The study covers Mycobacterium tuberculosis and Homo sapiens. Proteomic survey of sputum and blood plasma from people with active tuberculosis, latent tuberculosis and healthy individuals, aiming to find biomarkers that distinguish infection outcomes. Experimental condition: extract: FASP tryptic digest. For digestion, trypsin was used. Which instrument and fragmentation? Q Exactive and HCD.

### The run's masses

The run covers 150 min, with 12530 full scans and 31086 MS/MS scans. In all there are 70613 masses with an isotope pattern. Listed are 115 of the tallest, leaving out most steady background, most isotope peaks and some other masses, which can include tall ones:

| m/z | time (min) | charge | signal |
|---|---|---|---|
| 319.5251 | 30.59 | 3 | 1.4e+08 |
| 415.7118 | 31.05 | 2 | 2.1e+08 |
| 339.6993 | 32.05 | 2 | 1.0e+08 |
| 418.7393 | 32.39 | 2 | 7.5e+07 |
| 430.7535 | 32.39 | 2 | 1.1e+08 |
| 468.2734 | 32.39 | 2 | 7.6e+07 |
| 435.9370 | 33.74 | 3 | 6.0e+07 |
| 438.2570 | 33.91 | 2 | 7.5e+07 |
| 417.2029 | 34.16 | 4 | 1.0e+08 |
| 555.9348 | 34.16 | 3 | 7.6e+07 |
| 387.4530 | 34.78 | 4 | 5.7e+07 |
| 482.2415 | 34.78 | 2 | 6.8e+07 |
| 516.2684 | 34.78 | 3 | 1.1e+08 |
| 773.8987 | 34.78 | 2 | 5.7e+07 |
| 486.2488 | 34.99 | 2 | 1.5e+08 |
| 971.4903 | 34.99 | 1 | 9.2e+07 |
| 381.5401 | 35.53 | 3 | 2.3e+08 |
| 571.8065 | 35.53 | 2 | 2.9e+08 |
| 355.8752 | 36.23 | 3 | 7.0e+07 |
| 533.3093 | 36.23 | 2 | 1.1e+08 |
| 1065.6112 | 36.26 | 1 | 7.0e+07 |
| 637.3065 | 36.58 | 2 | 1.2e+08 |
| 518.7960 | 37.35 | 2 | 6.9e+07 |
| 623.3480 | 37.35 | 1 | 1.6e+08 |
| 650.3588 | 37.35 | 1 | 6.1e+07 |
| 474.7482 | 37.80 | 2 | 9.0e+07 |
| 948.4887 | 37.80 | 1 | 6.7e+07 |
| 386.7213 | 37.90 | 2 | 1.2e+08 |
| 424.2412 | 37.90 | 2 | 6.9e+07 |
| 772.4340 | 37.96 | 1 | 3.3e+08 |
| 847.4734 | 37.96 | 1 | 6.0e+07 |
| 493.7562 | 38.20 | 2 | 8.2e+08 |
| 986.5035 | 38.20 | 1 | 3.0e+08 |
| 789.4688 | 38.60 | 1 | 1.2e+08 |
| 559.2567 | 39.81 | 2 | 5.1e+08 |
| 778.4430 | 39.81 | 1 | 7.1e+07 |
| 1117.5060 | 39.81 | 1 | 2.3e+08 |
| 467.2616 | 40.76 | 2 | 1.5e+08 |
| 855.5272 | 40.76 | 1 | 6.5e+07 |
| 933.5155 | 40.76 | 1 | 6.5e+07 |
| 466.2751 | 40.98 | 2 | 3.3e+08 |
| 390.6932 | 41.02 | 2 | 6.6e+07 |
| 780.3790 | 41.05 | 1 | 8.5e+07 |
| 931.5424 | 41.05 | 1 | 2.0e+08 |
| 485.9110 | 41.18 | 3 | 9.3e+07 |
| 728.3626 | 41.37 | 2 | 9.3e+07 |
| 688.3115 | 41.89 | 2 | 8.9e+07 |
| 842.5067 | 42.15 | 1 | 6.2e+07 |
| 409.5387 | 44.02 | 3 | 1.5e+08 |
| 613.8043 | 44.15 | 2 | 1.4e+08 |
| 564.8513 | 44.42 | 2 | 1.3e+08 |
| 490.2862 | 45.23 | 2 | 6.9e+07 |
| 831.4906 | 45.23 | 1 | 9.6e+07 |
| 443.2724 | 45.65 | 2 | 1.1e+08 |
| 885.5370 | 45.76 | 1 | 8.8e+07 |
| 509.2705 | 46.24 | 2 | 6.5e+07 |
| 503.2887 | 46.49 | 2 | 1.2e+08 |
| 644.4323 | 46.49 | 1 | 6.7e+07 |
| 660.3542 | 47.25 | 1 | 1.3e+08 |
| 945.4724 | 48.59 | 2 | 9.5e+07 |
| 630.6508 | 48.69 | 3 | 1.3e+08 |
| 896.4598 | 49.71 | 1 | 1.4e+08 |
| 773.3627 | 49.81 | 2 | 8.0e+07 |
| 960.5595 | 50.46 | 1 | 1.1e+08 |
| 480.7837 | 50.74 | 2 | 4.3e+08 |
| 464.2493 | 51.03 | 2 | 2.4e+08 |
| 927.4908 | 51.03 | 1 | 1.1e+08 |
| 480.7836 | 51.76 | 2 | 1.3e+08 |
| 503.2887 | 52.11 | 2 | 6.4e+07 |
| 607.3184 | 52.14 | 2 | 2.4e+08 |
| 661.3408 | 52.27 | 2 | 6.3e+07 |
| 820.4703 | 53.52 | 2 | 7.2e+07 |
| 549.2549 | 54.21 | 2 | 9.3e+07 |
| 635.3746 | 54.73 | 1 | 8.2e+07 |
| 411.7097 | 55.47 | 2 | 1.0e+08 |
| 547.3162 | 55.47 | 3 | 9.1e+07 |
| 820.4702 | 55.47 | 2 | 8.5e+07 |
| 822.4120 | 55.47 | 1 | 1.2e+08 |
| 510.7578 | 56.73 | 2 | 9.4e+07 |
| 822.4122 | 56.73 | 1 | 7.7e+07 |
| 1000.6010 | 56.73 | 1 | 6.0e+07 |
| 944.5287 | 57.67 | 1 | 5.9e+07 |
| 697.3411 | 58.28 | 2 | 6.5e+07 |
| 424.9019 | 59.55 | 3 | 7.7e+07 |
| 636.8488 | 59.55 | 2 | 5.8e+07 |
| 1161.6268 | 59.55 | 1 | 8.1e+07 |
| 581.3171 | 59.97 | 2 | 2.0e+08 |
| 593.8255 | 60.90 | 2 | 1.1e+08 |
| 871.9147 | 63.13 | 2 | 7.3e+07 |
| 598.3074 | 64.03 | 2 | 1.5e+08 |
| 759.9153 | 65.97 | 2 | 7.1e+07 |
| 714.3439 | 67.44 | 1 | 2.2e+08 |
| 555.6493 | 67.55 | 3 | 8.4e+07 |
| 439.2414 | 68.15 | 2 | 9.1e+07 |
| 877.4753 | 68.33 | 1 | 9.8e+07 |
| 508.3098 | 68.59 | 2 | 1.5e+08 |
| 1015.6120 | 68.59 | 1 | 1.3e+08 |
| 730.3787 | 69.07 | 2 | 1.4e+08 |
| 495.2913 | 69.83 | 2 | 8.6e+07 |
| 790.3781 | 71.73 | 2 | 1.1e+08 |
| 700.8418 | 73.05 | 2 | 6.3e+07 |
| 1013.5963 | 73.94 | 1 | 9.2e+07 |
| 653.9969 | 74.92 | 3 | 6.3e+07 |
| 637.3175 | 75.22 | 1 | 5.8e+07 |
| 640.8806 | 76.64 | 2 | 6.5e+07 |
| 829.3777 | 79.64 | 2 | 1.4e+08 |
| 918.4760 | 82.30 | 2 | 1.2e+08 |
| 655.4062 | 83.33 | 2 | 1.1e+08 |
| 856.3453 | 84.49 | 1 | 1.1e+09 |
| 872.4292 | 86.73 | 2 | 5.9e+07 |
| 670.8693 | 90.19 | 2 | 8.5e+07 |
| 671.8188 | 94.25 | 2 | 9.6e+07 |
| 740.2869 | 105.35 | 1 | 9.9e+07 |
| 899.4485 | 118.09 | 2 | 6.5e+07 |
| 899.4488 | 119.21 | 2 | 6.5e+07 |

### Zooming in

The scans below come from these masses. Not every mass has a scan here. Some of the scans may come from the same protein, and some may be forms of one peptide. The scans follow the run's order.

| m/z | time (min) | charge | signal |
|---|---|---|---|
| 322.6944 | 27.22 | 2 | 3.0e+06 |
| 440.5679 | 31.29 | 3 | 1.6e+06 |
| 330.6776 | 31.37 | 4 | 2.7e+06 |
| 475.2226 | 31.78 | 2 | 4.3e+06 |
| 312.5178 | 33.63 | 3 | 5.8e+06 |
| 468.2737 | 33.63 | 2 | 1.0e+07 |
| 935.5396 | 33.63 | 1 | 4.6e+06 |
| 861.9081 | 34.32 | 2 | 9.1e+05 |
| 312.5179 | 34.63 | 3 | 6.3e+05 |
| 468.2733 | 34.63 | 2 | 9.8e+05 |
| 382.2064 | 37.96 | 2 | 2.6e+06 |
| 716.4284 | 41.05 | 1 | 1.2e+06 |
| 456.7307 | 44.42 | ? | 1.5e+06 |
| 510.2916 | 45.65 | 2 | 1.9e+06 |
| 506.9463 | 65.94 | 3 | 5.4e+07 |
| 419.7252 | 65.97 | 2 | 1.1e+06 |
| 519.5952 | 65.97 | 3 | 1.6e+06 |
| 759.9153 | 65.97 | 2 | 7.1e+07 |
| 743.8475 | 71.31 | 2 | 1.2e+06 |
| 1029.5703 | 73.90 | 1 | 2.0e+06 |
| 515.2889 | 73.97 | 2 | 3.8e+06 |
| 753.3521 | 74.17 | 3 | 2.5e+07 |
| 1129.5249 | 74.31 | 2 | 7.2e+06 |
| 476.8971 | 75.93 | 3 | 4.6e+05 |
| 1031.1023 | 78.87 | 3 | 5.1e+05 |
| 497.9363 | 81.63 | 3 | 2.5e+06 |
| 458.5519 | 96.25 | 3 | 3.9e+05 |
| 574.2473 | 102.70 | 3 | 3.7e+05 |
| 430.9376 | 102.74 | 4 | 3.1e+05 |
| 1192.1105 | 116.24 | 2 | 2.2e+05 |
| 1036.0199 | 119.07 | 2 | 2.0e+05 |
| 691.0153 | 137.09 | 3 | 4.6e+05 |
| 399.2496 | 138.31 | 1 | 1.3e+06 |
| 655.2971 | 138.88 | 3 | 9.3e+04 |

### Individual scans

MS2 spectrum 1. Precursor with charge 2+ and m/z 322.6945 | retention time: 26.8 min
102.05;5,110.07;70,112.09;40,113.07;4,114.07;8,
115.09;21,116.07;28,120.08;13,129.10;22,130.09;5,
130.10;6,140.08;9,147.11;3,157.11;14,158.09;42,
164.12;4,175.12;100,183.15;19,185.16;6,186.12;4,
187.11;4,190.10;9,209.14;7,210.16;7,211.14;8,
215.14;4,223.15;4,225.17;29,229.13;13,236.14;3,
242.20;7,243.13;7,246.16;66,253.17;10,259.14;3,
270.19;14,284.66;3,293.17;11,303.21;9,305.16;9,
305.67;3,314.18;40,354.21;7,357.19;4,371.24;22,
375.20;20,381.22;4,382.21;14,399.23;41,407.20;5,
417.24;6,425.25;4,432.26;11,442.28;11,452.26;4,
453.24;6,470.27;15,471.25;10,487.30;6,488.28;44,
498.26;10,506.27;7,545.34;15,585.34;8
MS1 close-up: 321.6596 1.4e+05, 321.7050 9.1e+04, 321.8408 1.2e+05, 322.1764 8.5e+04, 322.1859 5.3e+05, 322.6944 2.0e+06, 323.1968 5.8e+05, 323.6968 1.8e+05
Labelled peaks: none
Peptide: no reliable match

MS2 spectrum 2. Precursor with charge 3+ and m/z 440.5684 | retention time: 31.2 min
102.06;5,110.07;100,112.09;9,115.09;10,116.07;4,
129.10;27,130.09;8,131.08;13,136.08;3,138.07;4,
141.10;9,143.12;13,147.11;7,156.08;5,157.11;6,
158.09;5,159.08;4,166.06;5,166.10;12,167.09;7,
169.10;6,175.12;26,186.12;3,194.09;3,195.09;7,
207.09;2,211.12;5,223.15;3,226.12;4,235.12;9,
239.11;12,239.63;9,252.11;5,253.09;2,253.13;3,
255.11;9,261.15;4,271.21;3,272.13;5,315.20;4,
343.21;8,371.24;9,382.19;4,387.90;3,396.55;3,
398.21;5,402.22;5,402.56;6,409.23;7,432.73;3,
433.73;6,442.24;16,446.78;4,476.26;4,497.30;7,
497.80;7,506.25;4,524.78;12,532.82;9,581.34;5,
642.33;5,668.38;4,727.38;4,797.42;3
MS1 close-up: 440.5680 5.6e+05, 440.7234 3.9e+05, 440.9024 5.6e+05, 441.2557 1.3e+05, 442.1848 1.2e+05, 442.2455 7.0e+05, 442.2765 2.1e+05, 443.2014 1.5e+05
Labelled peaks: {"175.12": "y1+ +R", "371.24": "y3+ +PV", "186.12": "y3++", "343.21": "y6++ +GTR", "476.26": "y8++ +HE", "524.78": "y9++ +P", "402.22": "y10+++ +R", "272.13": "b2+ +DR", "506.25": "b4+ +PH", "157.11": "y1-H2O+", "158.09": "y1-NH3+", "668.38": "y6-NH3+", "797.42": "y7-NH3+", "255.11": "b2-NH3+", "102.06": "imm E", "110.07": "imm H", "112.09": "imm R-NH3", "402.56": "y10+++ isotope"}
Peptide: DRPHEGTRPVR - 99%
Protein: Coronin-1A (CORO1A, P31146)

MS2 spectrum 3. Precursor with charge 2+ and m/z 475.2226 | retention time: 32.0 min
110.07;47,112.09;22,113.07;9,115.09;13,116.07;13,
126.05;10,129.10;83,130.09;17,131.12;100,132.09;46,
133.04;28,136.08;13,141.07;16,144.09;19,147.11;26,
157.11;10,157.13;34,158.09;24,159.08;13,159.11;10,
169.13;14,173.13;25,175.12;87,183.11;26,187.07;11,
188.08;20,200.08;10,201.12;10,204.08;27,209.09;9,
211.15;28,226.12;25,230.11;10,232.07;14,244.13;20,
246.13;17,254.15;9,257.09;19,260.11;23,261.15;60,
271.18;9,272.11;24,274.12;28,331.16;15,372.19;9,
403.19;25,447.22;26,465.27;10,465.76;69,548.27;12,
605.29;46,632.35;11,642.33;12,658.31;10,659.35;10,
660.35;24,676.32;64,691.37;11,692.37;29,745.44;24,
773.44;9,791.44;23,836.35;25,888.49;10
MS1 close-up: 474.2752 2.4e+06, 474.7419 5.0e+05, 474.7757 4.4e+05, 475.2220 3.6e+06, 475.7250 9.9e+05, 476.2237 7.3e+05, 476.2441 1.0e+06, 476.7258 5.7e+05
Labelled peaks: {"147.11": "y1+ +K", "261.15": "y2+ +N", "447.22": "y4+ +GE", "548.27": "y5+ +T", "605.29": "y6+ +G", "676.32": "y7+ +A", "836.35": "y8+ +C(cam)", "274.12": "b2+ +LC(cam)", "129.10": "y1-H2O+", "130.09": "y1-NH3+", "244.13": "y2-NH3+", "372.19": "y3-H2O+", "658.31": "y7-H2O+", "246.13": "a2+", "230.11": "AGT internal", "133.04": "imm C(cam)"}
Peptide: LC(cam)AGTGENK - 99%
Protein: Lactotransferrin (LTF, P02788)

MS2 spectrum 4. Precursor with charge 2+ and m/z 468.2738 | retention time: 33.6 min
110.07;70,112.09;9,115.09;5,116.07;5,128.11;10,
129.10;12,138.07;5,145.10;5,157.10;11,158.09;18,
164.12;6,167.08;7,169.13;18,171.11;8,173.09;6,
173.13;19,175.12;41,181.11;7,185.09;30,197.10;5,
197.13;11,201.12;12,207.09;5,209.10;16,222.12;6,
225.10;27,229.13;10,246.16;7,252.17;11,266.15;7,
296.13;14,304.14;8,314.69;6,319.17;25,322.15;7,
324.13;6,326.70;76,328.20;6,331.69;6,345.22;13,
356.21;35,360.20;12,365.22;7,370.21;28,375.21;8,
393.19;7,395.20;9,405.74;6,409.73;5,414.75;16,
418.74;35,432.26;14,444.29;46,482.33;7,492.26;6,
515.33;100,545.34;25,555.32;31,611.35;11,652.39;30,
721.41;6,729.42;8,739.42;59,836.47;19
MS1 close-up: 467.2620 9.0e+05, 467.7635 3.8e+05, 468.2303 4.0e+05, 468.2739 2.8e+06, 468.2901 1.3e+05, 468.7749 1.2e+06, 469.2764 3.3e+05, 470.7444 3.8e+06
Labelled peaks: {"175.12": "y1+ +R", "246.16": "y2+ +A", "345.22": "y3+ +V", "444.29": "y4+ +V", "515.33": "y5+ +A", "652.39": "y6+ +H", "326.70": "y6++", "739.42": "y7+ +S", "370.21": "y7++", "836.47": "y8+ +P", "418.74": "y8++", "197.13": "b2+ +VP", "492.26": "b5+ +SHA", "158.09": "y1-NH3+", "229.13": "y2-NH3+", "328.20": "y3-NH3+", "721.41": "y7-H2O+", "409.73": "y8-H2O++", "266.15": "b3-H2O+", "169.13": "a2+", "157.10": "PS-CO internal", "167.08": "PS-H2O internal", "171.11": "AV internal", "181.11": "HA-CO internal", "185.09": "PS internal", "197.10": "SH-CO internal", "207.09": "SH-H2O internal", "209.10": "HA internal", "225.10": "SH internal", "296.13": "SHA internal", "304.14": "PSH-H2O internal", "322.15": "PSH internal", "393.19": "PSHA internal", "395.20": "SHAV internal", "110.07": "imm H", "112.09": "imm R-NH3"}
Peptide: VPSHAVVAR - 99%
Protein: Lactotransferrin (LTF, P02788)

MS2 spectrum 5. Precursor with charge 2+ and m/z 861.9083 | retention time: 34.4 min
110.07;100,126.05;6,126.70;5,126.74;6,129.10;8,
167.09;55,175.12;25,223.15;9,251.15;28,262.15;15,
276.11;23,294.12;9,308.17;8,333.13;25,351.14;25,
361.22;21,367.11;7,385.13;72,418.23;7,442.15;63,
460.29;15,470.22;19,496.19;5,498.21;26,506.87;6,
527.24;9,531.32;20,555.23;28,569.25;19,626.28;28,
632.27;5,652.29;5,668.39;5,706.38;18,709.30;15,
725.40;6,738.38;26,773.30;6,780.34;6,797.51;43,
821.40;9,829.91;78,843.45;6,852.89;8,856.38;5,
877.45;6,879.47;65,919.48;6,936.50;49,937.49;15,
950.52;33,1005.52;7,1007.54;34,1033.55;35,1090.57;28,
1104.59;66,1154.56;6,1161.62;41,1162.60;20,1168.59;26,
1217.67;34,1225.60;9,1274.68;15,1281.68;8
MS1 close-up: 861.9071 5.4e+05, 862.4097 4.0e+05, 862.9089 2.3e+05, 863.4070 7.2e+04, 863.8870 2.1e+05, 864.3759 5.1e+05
Labelled peaks: {"175.12": "y1+ +R", "262.15": "y2+ +S", "361.22": "y3+ +V", "460.29": "y4+ +V", "531.32": "y5+ +A", "725.40": "y6+ +H(cam)", "936.50": "y8+ +PN", "1007.54": "y9+ +A", "1225.60": "y11+ +AM(ox)", "738.38": "y13++ +HL", "385.13": "b3+ +SC(cam)H", "498.21": "b4+ +L", "569.25": "b5+ +A", "632.27": "b11++", "919.48": "y8-NH3+", "1090.57": "y10-CH4SO+", "1161.62": "y11-CH4SO+", "706.38": "y13-CH4SO++", "367.11": "b3-H2O+", "652.29": "b6-CH4SO+", "470.22": "a4+", "829.91": "p-CH4SO++", "110.07": "imm H"}
Peptide: SC(cam)HLAM(ox)APNH(cam)AVVSR - 55%; or SC(cam)H(cam)LAM(ox)APNHAVVSR - 15%; or none of these - 30%
Protein: Lactotransferrin (LTF, P02788), if the peptide is right

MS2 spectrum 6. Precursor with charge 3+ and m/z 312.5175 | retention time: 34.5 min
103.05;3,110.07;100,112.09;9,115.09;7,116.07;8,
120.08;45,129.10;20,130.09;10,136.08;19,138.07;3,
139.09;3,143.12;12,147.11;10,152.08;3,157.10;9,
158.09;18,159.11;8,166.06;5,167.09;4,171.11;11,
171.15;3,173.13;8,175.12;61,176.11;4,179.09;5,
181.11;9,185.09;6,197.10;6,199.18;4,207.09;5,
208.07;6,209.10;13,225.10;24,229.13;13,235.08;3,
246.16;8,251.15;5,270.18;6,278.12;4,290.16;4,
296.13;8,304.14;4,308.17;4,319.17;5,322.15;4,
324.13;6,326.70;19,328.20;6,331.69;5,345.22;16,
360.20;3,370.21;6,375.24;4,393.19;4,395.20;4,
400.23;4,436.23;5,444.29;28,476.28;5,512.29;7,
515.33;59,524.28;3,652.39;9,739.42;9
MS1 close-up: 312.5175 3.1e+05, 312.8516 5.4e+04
The same neutral mass as scan 4, at another charge. Shared peaks include scan 4's y2+, y3+, y4+, y5+, y6+, y6++, y7+ and y7++.
Labelled peaks: {"175.12": "y1+ +R", "246.16": "y2+ +A", "345.22": "y3+ +V", "444.29": "y4+ +V", "515.33": "y5+ +A", "652.39": "y6+ +H", "326.70": "y6++", "739.42": "y7+ +S", "370.21": "y7++", "158.09": "y1-NH3+", "229.13": "y2-NH3+", "328.20": "y3-NH3+", "143.12": "AV-CO internal", "157.10": "PS-CO internal", "171.11": "AV internal", "181.11": "HA-CO internal", "185.09": "PS internal", "197.10": "SH-CO internal", "207.09": "SH-H2O internal", "209.10": "HA internal", "225.10": "SH internal", "270.18": "AVV internal", "278.12": "SHA-H2O internal", "296.13": "SHA internal", "308.17": "HAV internal", "322.15": "PSH internal", "393.19": "PSHA internal", "395.20": "SHAV internal", "110.07": "imm H", "112.09": "imm R-NH3"}
Peptide: VPSHAVVAR - 99%
Protein: Lactotransferrin (LTF, P02788)

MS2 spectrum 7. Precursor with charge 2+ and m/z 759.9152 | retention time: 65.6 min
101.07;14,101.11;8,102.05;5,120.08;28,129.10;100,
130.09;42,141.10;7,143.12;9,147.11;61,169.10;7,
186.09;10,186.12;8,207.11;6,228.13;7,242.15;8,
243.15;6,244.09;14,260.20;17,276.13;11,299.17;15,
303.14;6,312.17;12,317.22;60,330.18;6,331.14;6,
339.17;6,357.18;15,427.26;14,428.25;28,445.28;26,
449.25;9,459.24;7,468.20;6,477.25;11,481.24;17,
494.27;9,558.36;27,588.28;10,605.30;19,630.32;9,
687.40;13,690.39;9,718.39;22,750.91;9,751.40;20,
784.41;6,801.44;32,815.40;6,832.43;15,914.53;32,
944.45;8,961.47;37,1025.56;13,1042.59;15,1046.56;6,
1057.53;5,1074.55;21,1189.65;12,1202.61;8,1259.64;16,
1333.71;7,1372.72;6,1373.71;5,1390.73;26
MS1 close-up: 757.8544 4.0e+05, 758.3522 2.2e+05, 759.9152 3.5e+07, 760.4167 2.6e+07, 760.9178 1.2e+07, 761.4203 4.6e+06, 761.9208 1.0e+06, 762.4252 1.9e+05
Labelled peaks: {"147.11": "y1+ +K", "260.20": "y2+ +L", "317.22": "y3+ +G", "445.28": "y4+ +Q", "558.36": "y5+ +L", "687.40": "y6+ +E", "801.44": "y7+ +N", "914.53": "y8+ +L", "1042.59": "y9+ +Q", "1189.65": "y10+ +F", "1333.71": "y12+ +GS", "1390.73": "y13+ +G", "186.12": "b2+ +KG", "243.15": "b3+ +G", "330.18": "b4+ +S", "605.30": "b6+ +FQ", "718.39": "b7+ +L", "832.43": "b8+ +N", "961.47": "b9+ +E", "481.24": "b9++", "1074.55": "b10+ +L", "1202.61": "b11+ +Q", "1259.64": "b12+ +G", "630.32": "b12++", "1372.72": "b13+ +L", "129.10": "y1-H2O+", "130.09": "y1-NH3+", "427.26": "y4-H2O+", "428.25": "y4-NH3+", "784.41": "y7-NH3+", "449.25": "y8-NH3++", "1025.56": "y9-NH3+", "1373.71": "y13-NH3+", "169.10": "b2-NH3+", "312.17": "b4-H2O+", "459.24": "b5-H2O+", "588.28": "b6-NH3+", "815.40": "b8-NH3+", "944.45": "b9-NH3+", "1057.53": "b10-NH3+", "101.11": "a1+", "690.39": "a7+", "1046.56": "a10+", "750.91": "p-H2O++", "751.40": "p-NH3++", "186.09": "QG internal", "228.13": "LN internal", "242.15": "QL internal", "244.09": "NE internal", "276.13": "FQ internal", "299.17": "LQG internal", "339.17": "LNE-H2O internal", "357.18": "LNE internal", "101.07": "imm Q", "102.05": "imm E", "120.08": "imm F"}
Peptide: KGGSFQLNELQGLK - 99%
Protein: Lactotransferrin (LTF, P02788)

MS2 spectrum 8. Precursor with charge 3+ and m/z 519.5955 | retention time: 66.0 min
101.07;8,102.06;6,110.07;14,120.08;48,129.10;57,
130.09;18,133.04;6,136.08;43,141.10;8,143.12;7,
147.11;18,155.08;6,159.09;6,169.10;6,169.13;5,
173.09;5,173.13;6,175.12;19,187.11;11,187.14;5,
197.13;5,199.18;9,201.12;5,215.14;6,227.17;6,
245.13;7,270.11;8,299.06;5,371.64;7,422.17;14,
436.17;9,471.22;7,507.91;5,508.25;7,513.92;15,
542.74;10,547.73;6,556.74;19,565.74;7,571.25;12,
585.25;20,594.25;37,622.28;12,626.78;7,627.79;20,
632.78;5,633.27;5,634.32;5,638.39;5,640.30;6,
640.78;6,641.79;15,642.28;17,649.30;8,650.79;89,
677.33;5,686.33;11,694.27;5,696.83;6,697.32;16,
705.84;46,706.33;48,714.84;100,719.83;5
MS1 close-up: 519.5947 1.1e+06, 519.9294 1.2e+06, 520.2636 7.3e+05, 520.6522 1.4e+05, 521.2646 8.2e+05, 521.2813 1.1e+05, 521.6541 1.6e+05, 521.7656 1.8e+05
Labelled peaks: none
Peptide: no peptide assigned

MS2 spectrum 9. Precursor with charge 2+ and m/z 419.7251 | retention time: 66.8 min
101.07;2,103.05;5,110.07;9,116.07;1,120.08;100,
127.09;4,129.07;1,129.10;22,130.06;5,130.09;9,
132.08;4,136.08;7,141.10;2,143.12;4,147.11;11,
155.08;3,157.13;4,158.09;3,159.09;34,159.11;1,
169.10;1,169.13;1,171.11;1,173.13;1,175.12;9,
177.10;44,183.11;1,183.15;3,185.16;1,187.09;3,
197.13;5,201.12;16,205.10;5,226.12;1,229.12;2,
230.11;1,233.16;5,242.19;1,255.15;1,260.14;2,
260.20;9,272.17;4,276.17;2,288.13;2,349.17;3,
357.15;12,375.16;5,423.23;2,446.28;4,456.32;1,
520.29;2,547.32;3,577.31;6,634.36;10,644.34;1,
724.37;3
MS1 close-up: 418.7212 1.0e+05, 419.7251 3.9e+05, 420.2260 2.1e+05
Labelled peaks: {"147.11": "y1+ +K", "260.20": "y2+ +L", "446.28": "y3+ +W", "547.32": "y4+ +T", "634.36": "y5+ +S", "205.10": "b2+ +GF", "129.10": "y1-H2O+", "130.09": "y1-NH3+", "242.19": "y2-H2O+", "187.09": "b2-H2O+", "375.16": "b4-H2O+", "177.10": "a2+", "260.14": "TW-CO internal", "288.13": "TW internal", "120.08": "imm F", "159.09": "imm W"}
Peptide: GFSTWLK - 99%
Protein: Moesin (MSN, P26038)

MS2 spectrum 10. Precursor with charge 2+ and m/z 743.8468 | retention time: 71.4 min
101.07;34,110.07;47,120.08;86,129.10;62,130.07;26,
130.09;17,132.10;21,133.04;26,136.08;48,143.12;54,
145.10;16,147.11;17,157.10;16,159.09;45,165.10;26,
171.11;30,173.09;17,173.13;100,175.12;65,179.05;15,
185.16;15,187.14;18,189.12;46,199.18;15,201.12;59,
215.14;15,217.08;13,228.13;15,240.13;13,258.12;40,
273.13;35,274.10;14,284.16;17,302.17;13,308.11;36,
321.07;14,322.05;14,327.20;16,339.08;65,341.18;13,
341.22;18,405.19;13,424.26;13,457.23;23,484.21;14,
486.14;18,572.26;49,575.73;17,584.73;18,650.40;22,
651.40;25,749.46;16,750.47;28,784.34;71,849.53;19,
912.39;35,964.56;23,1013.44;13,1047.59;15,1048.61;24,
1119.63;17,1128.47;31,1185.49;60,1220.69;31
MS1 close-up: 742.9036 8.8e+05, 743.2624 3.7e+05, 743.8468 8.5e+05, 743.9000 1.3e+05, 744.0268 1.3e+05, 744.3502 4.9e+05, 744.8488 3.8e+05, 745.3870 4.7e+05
Labelled peaks: {"132.10": "y1+ +L", "189.12": "y2+ +G", "457.23": "b3+ +NWR", "572.26": "b4+ +D", "784.34": "b6+ +PD", "912.39": "b7+ +Q", "1013.44": "b8+ +T", "1128.47": "b9+ +D", "1185.49": "b10+ +G", "171.11": "y2-H2O+", "341.22": "y4-H2O+", "584.73": "b10-NH3++", "273.13": "a2+", "228.13": "GLG internal", "274.10": "TDG internal", "484.21": "RDPD internal", "101.07": "imm Q", "159.09": "imm W"}
Peptide: NWRDPDQTDGLGL - 99%
Protein: Gelsolin (GSN, P06396)

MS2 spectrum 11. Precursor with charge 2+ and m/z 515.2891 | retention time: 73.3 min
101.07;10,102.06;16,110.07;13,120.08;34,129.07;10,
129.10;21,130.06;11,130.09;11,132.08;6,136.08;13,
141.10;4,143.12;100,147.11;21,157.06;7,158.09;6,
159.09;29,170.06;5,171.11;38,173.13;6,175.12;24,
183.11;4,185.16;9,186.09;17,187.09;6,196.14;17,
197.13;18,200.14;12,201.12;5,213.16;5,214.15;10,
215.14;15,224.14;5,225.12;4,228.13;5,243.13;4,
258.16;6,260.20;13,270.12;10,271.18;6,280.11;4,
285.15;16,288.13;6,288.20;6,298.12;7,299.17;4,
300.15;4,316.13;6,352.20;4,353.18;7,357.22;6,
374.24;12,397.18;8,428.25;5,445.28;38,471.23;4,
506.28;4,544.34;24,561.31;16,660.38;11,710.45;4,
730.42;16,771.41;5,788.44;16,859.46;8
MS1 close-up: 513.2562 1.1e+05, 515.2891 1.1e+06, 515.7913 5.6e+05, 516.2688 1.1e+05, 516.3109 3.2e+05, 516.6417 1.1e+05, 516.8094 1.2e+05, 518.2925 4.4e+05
Labelled peaks: {"147.11": "y1+ +K", "260.20": "y2+ +I", "374.24": "y3+ +N", "445.28": "y4+ +A", "544.34": "y5+ +V", "730.42": "y6+ +W", "859.46": "y7+ +E", "171.11": "b2+ +GL", "300.15": "b3+ +E", "129.10": "y1-H2O+", "130.09": "y1-NH3+", "357.22": "y3-NH3+", "428.25": "y4-NH3+", "143.12": "a2+", "158.09": "AN-CO internal", "186.09": "AN internal", "200.14": "NI-CO internal", "215.14": "LE-CO internal", "225.12": "LE-H2O internal", "228.13": "NI internal", "243.13": "LE internal", "285.15": "VAN internal", "288.13": "EW-CO internal", "298.12": "EW-H2O internal", "299.17": "ANI internal", "316.13": "EW internal", "471.23": "WVAN internal", "102.06": "imm E", "159.09": "imm W"}
Peptide: GLEWVANIK - 99%
Protein: Immunoglobulin heavy variable 3-7 (IGHV3-7, P01780)

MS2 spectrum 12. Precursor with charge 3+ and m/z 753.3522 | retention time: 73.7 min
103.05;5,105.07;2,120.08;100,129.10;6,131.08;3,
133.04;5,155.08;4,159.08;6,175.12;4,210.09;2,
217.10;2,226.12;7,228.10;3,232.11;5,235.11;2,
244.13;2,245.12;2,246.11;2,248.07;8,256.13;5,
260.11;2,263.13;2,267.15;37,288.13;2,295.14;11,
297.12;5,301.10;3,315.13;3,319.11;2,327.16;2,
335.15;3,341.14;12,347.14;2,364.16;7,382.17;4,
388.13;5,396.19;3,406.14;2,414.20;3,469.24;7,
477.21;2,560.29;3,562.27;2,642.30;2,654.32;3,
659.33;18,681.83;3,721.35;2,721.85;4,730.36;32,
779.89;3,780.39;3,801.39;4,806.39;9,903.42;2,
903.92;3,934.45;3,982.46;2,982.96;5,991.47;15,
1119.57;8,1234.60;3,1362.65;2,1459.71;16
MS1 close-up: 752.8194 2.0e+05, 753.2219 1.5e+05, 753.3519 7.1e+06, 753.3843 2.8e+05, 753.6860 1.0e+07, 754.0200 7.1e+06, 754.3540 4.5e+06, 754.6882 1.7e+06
Labelled peaks: {"175.12": "y1+ +R", "335.15": "y2+ +C(cam)", "562.27": "y4+ +NL", "659.33": "y5+ +P", "806.39": "y6+ +F", "934.45": "y7+ +Q", "991.47": "y8+ +G", "1119.57": "y9+ +K", "560.29": "y9++", "1234.60": "y10+ +D", "1362.65": "y12+ +GA", "681.83": "y12++", "1459.71": "y13+ +P", "730.36": "y13++", "779.89": "y14++ +V", "903.42": "y16++ +SC(cam)", "982.46": "y18++ +SA", "295.14": "b2+ +FF", "382.17": "b3+ +S", "642.30": "y5-NH3+", "721.35": "y13-H2O++", "721.85": "y13-NH3++", "364.16": "b3-H2O+", "267.15": "a2+", "131.08": "SA-CO internal", "155.08": "PG internal", "159.08": "SA internal", "217.10": "FS-H2O internal", "226.12": "PGA internal", "228.10": "SAS-H2O internal", "232.11": "C(cam)V-CO internal", "235.11": "FS internal", "244.13": "DK internal", "246.11": "SAS internal", "248.07": "SC(cam) internal", "260.11": "C(cam)V internal", "301.10": "ASC(cam)-H2O internal", "319.11": "ASC(cam) internal", "341.14": "PGAD internal", "347.14": "SC(cam)V internal", "406.14": "SASC(cam) internal", "469.24": "PGADK internal", "120.08": "imm F", "133.04": "imm C(cam)", "780.39": "y14++ isotope", "903.92": "y16++ isotope", "982.96": "y18++ isotope"}
Peptide: FFSASC(cam)VPGADKGQFPNLC(cam)R - 99%
Protein: Lactotransferrin (LTF, P02788)

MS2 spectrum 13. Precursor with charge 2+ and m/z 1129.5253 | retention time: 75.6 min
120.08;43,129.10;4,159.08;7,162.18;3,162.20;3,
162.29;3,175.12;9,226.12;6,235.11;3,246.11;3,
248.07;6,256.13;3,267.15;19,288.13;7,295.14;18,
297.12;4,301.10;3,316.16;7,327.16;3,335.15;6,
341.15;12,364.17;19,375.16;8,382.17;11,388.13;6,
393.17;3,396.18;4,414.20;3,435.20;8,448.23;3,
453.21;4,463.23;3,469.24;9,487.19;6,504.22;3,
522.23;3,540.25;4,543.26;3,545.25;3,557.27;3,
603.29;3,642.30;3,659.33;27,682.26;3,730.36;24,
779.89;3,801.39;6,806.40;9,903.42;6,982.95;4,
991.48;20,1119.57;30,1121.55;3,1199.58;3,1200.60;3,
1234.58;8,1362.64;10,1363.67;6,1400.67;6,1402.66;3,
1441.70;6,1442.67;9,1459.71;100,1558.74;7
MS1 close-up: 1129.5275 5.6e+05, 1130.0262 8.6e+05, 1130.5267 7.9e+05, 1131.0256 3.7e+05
Same neutral mass as scan 12, in a different charge state, but 2 min later. Shared peaks include scan 12's y6+, y8+, y9+, y10+, y13+, y13++, y14++ and y16++.
Labelled peaks: {"175.12": "y1+ +R", "335.15": "y2+ +C(cam)", "448.23": "y3+ +L", "659.33": "y5+ +PN", "806.40": "y6+ +F", "991.48": "y8+ +GQ", "1119.57": "y9+ +K", "1234.58": "y10+ +D", "1459.71": "y13+ +PGA", "730.36": "y13++", "779.89": "y14++ +V", "903.42": "y16++ +SC(cam)", "295.14": "b2+ +FF", "382.17": "b3+ +S", "453.21": "b4+ +A", "540.25": "b5+ +S", "545.25": "y4-NH3+", "642.30": "y5-NH3+", "1441.70": "y13-H2O+", "1442.67": "y13-NH3+", "364.17": "b3-H2O+", "435.20": "b4-H2O+", "522.23": "b5-H2O+", "682.26": "b6-H2O+", "267.15": "a2+", "159.08": "SA internal", "226.12": "PGA internal", "235.11": "FS internal", "246.11": "SAS internal", "248.07": "SC(cam) internal", "341.15": "PGAD internal", "393.17": "FSAS internal", "469.24": "PGADK internal", "120.08": "imm F"}
Peptide: FFSASC(cam)VPGADKGQFPNLC(cam)R - 99%
Protein: Lactotransferrin (LTF, P02788)

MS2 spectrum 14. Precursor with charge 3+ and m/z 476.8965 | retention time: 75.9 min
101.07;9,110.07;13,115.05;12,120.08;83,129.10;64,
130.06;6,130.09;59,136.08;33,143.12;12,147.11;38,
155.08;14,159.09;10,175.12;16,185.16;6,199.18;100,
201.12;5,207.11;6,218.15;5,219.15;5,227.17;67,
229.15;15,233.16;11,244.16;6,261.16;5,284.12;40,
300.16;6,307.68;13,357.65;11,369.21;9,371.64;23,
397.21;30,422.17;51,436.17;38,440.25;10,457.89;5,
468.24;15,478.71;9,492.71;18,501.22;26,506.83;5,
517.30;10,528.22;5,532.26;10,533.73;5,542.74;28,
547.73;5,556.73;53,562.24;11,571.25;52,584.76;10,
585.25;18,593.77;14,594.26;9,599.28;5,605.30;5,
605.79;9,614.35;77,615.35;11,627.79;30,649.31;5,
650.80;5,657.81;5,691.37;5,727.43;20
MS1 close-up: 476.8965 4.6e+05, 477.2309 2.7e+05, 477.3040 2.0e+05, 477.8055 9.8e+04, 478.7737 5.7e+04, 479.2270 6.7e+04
Labelled peaks: none
Peptide: not identified

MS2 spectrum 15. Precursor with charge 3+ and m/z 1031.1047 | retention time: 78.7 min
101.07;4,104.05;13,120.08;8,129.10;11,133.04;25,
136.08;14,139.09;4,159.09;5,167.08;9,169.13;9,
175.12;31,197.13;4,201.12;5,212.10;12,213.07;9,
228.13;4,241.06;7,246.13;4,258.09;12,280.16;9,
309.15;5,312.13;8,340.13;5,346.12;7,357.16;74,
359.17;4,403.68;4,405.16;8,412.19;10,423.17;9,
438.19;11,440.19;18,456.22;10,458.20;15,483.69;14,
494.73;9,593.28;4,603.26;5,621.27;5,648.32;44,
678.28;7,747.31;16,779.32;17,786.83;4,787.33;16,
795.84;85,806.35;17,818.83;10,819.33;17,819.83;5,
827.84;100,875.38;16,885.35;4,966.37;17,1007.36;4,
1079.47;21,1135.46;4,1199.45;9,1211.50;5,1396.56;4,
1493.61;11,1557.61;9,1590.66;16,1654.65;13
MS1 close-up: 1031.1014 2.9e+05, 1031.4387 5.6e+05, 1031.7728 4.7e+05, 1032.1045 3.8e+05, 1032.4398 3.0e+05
Labelled peaks: {"175.12": "y1+ +R", "648.32": "y5+", "1199.45": "y9+", "1557.61": "y12+ +PNF", "779.32": "y12++", "1654.65": "y13+ +P", "827.84": "y13++", "258.09": "b2+ +C(cam)P", "357.16": "b3+ +V", "458.20": "b4+ +T", "621.27": "b5+ +Y", "678.28": "b6+ +G", "806.35": "b7+ +Q", "966.37": "b8+ +C(cam)", "1079.47": "b9+ +L", "1135.46": "y9-CH4SO+", "1396.56": "y11-CH4SO+", "1493.61": "y12-CH4SO+", "747.31": "y12-CH4SO++", "1590.66": "y13-CH4SO+", "795.84": "y13-CH4SO++", "818.83": "y13-H2O++", "819.33": "y13-NH3++", "440.19": "b4-H2O+", "603.26": "b5-H2O+", "133.04": "a1+", "593.28": "a5+", "169.13": "PV-CO internal", "197.13": "PV internal", "201.12": "VT internal", "212.10": "NP internal", "228.13": "LN internal", "309.15": "NPP internal", "346.12": "GQC(cam) internal", "359.17": "MLN internal", "405.16": "C(cam)LM internal", "456.22": "MLNP internal", "101.07": "imm Q", "104.05": "imm M", "120.08": "imm F", "136.08": "imm Y"}
Peptide: C(cam)PVTYGQC(cam)LMLNPPNFC(cam)EM(ox)DGQC(cam)KR - 98%
Protein: Antileukoproteinase (SLPI, P03973)

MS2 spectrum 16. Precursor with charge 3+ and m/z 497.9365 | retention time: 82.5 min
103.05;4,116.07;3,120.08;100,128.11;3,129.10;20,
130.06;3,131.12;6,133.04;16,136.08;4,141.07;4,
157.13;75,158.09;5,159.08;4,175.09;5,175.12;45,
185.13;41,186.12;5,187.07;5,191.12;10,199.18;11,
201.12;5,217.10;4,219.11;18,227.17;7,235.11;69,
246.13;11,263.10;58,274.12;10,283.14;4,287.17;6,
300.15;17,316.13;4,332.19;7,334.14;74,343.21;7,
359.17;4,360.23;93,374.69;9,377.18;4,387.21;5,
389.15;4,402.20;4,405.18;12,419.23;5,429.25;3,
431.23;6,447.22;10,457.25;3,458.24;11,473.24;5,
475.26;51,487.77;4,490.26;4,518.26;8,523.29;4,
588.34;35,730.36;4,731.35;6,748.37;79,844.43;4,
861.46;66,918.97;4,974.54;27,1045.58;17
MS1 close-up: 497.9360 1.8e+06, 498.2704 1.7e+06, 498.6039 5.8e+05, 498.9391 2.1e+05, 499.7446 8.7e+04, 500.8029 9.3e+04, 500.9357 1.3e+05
Labelled peaks: {"175.12": "y1+ +R", "360.23": "y3+ +GK", "475.26": "y4+ +D", "588.34": "y5+ +L", "748.37": "y6+ +C(cam)", "374.69": "y6++", "861.46": "y7+ +L", "431.23": "y7++", "974.54": "y8+ +L", "487.77": "y8++", "1045.58": "y9+ +A", "523.29": "y9++", "185.13": "b2+ +LA", "300.15": "b3+ +D", "447.22": "b4+ +F", "518.26": "b5+ +A", "158.09": "y1-NH3+", "343.21": "y3-NH3+", "457.25": "y4-H2O+", "458.24": "y4-NH3+", "730.36": "y6-H2O+", "731.35": "y6-NH3+", "844.43": "y7-NH3+", "157.13": "a2+", "419.23": "a4+", "490.26": "a5+", "159.08": "AD-CO internal", "186.12": "GK internal", "187.07": "AD internal", "191.12": "FA-CO internal", "199.18": "LL-CO internal", "219.11": "FA internal", "227.17": "LL internal", "235.11": "DF-CO internal", "246.13": "LC(cam)-CO internal", "263.10": "DF internal", "274.12": "LC(cam) internal", "332.19": "FAL internal", "334.14": "ADF internal", "387.21": "LLC(cam) internal", "389.15": "C(cam)LD internal", "405.18": "ADFA internal", "120.08": "imm F", "133.04": "imm C(cam)"}
Peptide: LADFALLC(cam)LDGKR - 99%
Protein: Lactotransferrin (LTF, P02788)

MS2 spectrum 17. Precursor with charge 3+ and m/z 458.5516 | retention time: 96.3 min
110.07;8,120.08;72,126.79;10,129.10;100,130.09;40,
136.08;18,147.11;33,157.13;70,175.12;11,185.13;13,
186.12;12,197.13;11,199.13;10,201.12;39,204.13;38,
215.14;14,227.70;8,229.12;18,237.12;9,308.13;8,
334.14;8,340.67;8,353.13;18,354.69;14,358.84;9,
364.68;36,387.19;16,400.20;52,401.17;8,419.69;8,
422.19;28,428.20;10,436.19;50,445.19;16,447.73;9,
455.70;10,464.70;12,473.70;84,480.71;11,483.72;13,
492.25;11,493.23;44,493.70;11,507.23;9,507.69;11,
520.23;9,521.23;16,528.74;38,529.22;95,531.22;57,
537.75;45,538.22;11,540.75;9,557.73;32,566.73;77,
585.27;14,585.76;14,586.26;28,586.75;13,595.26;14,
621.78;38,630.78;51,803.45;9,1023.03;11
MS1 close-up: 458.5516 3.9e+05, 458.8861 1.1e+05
Labelled peaks: {"147.11": "y1+ +K", "204.13": "y2+ +G", "537.75": "y9++", "358.84": "y9+++", "595.26": "y10++ +D", "630.78": "y11++ +A", "185.13": "b2+ +LA", "129.10": "y1-H2O+", "130.09": "y1-NH3+", "186.12": "y2-H2O+", "419.69": "y7-H2O++", "455.70": "y8-NH3++", "528.74": "y9-H2O++", "586.26": "y10-H2O++", "586.75": "y10-NH3++", "621.78": "y11-H2O++", "157.13": "a2+", "120.08": "imm F"}
Peptide: LADFALLC(cam)LDGK and a calcium ion in place of two protons (+37.947 Da), position not fixed by the fragments - 40%; or none of these - 60%
Protein: Lactotransferrin (LTF, P02788), if the peptide is right

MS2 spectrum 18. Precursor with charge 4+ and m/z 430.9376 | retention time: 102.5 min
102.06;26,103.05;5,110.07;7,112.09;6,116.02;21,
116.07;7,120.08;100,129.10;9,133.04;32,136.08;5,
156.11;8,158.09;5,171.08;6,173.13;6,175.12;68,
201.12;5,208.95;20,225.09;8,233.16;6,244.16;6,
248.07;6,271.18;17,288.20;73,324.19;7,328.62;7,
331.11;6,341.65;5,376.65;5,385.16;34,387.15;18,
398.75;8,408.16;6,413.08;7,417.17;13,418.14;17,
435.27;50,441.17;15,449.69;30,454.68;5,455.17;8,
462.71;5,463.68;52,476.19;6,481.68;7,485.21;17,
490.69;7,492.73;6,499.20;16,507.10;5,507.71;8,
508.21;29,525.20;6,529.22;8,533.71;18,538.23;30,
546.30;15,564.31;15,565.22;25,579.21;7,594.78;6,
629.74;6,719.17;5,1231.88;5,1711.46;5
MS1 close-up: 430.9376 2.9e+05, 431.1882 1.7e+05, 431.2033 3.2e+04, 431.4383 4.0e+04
Labelled peaks: {"175.12": "y1+ +R", "288.20": "y2+ +L", "435.27": "y3+ +F", "564.31": "y4+ +E", "481.68": "y7++ +E(ca)AC(cam)", "538.23": "y8++ +L", "594.78": "y9++ +L", "248.07": "b2+ +C(cam)S", "158.09": "y1-NH3+", "271.18": "y2-NH3+", "546.30": "y4-H2O+", "529.22": "y8-H2O++", "331.11": "b3-H2O+", "418.14": "b4-H2O+", "133.04": "a1+", "102.06": "imm E", "112.09": "imm R-NH3", "120.08": "imm F"}
Peptide: C(cam)STSPLLEAC(cam)EFLR plus a calcium ion in place of two protons (+37.947 Da), site not determined - 90%
Protein: Lactotransferrin (LTF, P02788)

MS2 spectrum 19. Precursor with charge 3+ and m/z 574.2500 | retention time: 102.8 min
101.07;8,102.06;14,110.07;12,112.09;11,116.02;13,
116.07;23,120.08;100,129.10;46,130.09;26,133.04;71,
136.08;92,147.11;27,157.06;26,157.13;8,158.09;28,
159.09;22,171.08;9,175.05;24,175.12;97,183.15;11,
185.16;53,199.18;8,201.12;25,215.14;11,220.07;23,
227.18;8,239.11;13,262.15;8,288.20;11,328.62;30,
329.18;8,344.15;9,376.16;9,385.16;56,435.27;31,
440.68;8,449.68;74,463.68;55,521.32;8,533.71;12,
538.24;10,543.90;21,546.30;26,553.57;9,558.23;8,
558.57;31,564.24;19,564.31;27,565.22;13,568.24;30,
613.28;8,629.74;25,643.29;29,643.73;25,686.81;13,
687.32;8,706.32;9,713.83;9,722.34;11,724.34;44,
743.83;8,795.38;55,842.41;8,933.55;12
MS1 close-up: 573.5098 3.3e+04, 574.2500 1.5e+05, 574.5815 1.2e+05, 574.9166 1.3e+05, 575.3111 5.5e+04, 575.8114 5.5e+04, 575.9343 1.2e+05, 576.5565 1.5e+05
Same neutral mass as scan 18, at another charge and at about the same time. A modification may sit on another residue here, which would move the fragments between the two sites. Shared peaks include scan 18's y1+, y2+, y3+, y4+ and y8++.
Labelled peaks: {"175.12": "y1+ +R", "288.20": "y2+ +L", "435.27": "y3+ +F", "564.31": "y4+ +E", "724.34": "y5+ +C(cam)", "795.38": "y6+ +A", "538.24": "y8++ +LE(k)", "643.29": "y10++ +PL", "686.81": "y11++ +S", "158.09": "y1-NH3+", "546.30": "y4-H2O+", "133.04": "a1+", "220.07": "a2+", "568.24": "p-H2O+++", "102.06": "imm E", "112.09": "imm R-NH3", "120.08": "imm F"}
Peptide: C(cam)STSPLLEAC(cam)EFLR + a potassium ion in place of a proton (+37.956 Da) (site open) - 90%
Protein: Lactotransferrin (LTF, P02788)

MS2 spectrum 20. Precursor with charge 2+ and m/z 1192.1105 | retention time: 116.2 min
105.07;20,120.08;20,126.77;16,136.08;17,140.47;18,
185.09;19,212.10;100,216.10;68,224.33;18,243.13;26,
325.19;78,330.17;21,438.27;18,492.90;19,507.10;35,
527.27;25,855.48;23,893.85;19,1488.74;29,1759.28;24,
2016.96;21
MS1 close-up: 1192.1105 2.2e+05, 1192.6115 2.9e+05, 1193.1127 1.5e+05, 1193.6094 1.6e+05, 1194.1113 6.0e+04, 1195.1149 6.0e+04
Labelled peaks: none
Peptide: not identified

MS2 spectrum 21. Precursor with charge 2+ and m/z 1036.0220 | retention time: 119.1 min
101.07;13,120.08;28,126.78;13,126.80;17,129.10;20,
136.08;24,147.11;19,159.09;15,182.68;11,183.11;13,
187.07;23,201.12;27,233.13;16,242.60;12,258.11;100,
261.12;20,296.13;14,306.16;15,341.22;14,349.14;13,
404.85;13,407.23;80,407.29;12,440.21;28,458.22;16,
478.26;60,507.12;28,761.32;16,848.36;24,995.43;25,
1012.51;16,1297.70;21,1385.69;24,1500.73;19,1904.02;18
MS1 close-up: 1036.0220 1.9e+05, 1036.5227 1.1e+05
Labelled peaks: {"147.11": "y1+ +K", "407.23": "y3+ +PY", "478.26": "y4+ +A", "1500.73": "y14+", "187.07": "b2+ +AD", "258.11": "b3+ +A", "458.22": "b5+ +VT", "129.10": "y1-H2O+", "440.21": "b5-H2O+", "183.11": "VT-H2O internal", "201.12": "VT internal", "233.13": "PY-CO internal", "261.12": "PY internal", "120.08": "imm F", "136.08": "imm Y"}
Peptide: ADAVTLDGGFIYEAGLAPYK - 90%
Protein: Lactotransferrin (LTF, P02788)

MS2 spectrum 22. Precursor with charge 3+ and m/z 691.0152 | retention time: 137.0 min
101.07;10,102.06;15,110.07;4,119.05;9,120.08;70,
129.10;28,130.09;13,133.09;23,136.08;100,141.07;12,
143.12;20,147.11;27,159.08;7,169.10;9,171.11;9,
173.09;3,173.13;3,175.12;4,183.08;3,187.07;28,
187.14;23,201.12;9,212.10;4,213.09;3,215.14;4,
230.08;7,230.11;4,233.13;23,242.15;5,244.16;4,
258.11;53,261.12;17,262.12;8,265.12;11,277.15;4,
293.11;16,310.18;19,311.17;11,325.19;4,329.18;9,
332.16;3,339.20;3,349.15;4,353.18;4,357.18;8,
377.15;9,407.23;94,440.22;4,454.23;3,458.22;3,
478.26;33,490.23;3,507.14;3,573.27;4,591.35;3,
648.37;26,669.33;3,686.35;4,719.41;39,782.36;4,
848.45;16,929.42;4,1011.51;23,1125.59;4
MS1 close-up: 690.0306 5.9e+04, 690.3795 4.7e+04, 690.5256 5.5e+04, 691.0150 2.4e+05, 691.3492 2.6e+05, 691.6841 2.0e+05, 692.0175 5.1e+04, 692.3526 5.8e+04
The same neutral mass as scan 21, at another charge, but 18 min later. Recurring here: scan 21's b2+, b3+, b5+, y1+, y3+ and y4+.
Labelled peaks: {"147.11": "y1+ +K", "310.18": "y2+ +Y", "407.23": "y3+ +P", "478.26": "y4+ +A", "591.35": "y5+ +L", "648.37": "y6+ +G", "719.41": "y7+ +A", "848.45": "y8+ +E", "1011.51": "y9+ +Y", "187.07": "b2+ +AD", "258.11": "b3+ +A", "357.18": "b4+ +V", "458.22": "b5+ +T", "129.10": "y1-H2O+", "130.09": "y1-NH3+", "440.22": "b5-H2O+", "159.08": "a2+", "230.11": "a3+", "329.18": "a4+", "143.12": "AV-CO internal", "169.10": "AP internal", "171.11": "AV internal", "173.13": "VT-CO internal", "187.14": "TL-CO internal", "201.12": "VT internal", "215.14": "TL internal", "230.08": "DGG internal", "233.13": "PY-CO internal", "242.15": "AGL internal", "261.12": "PY internal", "262.12": "GGF internal", "265.12": "YE-CO internal", "277.15": "IY internal", "293.11": "YE internal", "332.16": "APY internal", "339.20": "GLAP internal", "377.15": "DGGF internal", "102.06": "imm E", "120.08": "imm F", "136.08": "imm Y"}
Peptide: ADAVTLDGGFIYEAGLAPYK - 99%
Protein: Lactotransferrin (LTF, P02788)

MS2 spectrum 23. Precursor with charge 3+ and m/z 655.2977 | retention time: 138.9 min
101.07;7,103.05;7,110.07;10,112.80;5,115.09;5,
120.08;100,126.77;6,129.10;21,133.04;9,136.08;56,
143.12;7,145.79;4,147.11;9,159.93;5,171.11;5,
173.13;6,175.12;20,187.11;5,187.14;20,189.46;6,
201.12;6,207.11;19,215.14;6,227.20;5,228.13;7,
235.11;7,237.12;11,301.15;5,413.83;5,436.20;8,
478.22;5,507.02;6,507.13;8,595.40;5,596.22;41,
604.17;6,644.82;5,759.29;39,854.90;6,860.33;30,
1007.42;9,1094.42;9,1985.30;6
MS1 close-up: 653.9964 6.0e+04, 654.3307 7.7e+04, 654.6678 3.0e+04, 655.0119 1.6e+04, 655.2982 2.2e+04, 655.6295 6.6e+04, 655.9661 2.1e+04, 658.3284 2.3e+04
Labelled peaks: {"175.12": "y1+ +R", "436.20": "y3+ +C(cam)T", "596.22": "y4+ +C(cam)", "759.29": "y5+ +Y", "860.33": "y6+ +T", "1007.42": "y7+ +F", "1094.42": "y8+ +S", "129.10": "a2+", "143.12": "IG-CO internal", "171.11": "IG internal", "187.11": "VS internal", "207.11": "SF-CO internal", "235.11": "SF internal", "301.15": "GGVS internal", "120.08": "imm F", "133.04": "imm C(cam)", "136.08": "imm Y"}
Peptide: VGNC(cam)LIGGVSFTYC(cam)C(cam)TR - 90%
Protein: Defensin alpha 4 (DEFA4, P12838)

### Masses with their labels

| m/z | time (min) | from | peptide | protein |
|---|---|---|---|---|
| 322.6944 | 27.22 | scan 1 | unlabelled | - |
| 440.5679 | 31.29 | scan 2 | DRPHEGTRPVR | CORO1A |
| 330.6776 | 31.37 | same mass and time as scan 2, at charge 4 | DRPHEGTRPVR | CORO1A |
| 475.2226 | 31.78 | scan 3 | LC(cam)AGTGENK | LTF |
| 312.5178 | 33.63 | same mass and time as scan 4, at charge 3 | VPSHAVVAR | LTF |
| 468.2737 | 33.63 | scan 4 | VPSHAVVAR | LTF |
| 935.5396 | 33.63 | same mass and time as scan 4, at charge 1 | VPSHAVVAR | LTF |
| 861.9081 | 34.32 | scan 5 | SC(cam)HLAM(ox)APNH(cam)AVVSR (uncertain) | LTF, if the peptide is right |
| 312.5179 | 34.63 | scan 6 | VPSHAVVAR | LTF |
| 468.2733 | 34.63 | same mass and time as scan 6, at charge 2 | VPSHAVVAR | LTF |
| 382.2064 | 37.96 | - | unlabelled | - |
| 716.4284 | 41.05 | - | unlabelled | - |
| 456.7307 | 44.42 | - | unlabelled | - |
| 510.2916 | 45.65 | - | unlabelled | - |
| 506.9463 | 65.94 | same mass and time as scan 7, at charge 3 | KGGSFQLNELQGLK | LTF |
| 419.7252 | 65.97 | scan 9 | GFSTWLK | MSN |
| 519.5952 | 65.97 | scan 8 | unlabelled | - |
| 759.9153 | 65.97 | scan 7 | KGGSFQLNELQGLK | LTF |
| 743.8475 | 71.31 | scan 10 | NWRDPDQTDGLGL | GSN |
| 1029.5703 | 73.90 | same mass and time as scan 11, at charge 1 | GLEWVANIK | IGHV3-7 |
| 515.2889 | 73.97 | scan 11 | GLEWVANIK | IGHV3-7 |
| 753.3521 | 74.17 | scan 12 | FFSASC(cam)VPGADKGQFPNLC(cam)R | LTF |
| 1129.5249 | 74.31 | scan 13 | FFSASC(cam)VPGADKGQFPNLC(cam)R | LTF |
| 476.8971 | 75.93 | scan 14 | unlabelled | - |
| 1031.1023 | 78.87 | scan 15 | C(cam)PVTYGQC(cam)LMLNPPNFC(cam)EM(ox)DGQC(cam)KR | SLPI |
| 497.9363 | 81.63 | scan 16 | LADFALLC(cam)LDGKR | LTF |
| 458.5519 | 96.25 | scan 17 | LADFALLC(cam)LDGK plus a calcium ion in place of two protons (+37.947 Da), site not determined (only a guess) | LTF, if the peptide is right |
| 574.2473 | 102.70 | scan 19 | C(cam)STSPLLEAC(cam)EFLR, carrying a potassium ion in place of a proton (+37.956 Da) at an undetermined site | LTF |
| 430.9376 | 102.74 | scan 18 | C(cam)STSPLLEAC(cam)EFLR, carrying a calcium ion in place of two protons (+37.947 Da) at an undetermined site | LTF |
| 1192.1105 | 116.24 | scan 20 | unlabelled | - |
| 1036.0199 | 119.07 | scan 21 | ADAVTLDGGFIYEAGLAPYK | LTF |
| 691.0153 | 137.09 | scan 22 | ADAVTLDGGFIYEAGLAPYK | LTF |
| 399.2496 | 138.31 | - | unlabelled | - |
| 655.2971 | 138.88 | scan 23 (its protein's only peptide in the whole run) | VGNC(cam)LIGGVSFTYC(cam)C(cam)TR | DEFA4 (rests on one peptide) |

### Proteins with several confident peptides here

- Scans 3, 4, 6, 7, 12, 13, 16, 18, 19, 21 and 22: 7 peptides of Lactotransferrin (LTF, P02788). These scans cover residues 73-92, 119-132, 171-199, 269-277, 587-599 and 696-709 of its 710 residues. Scans 5 and 17 may belong here too.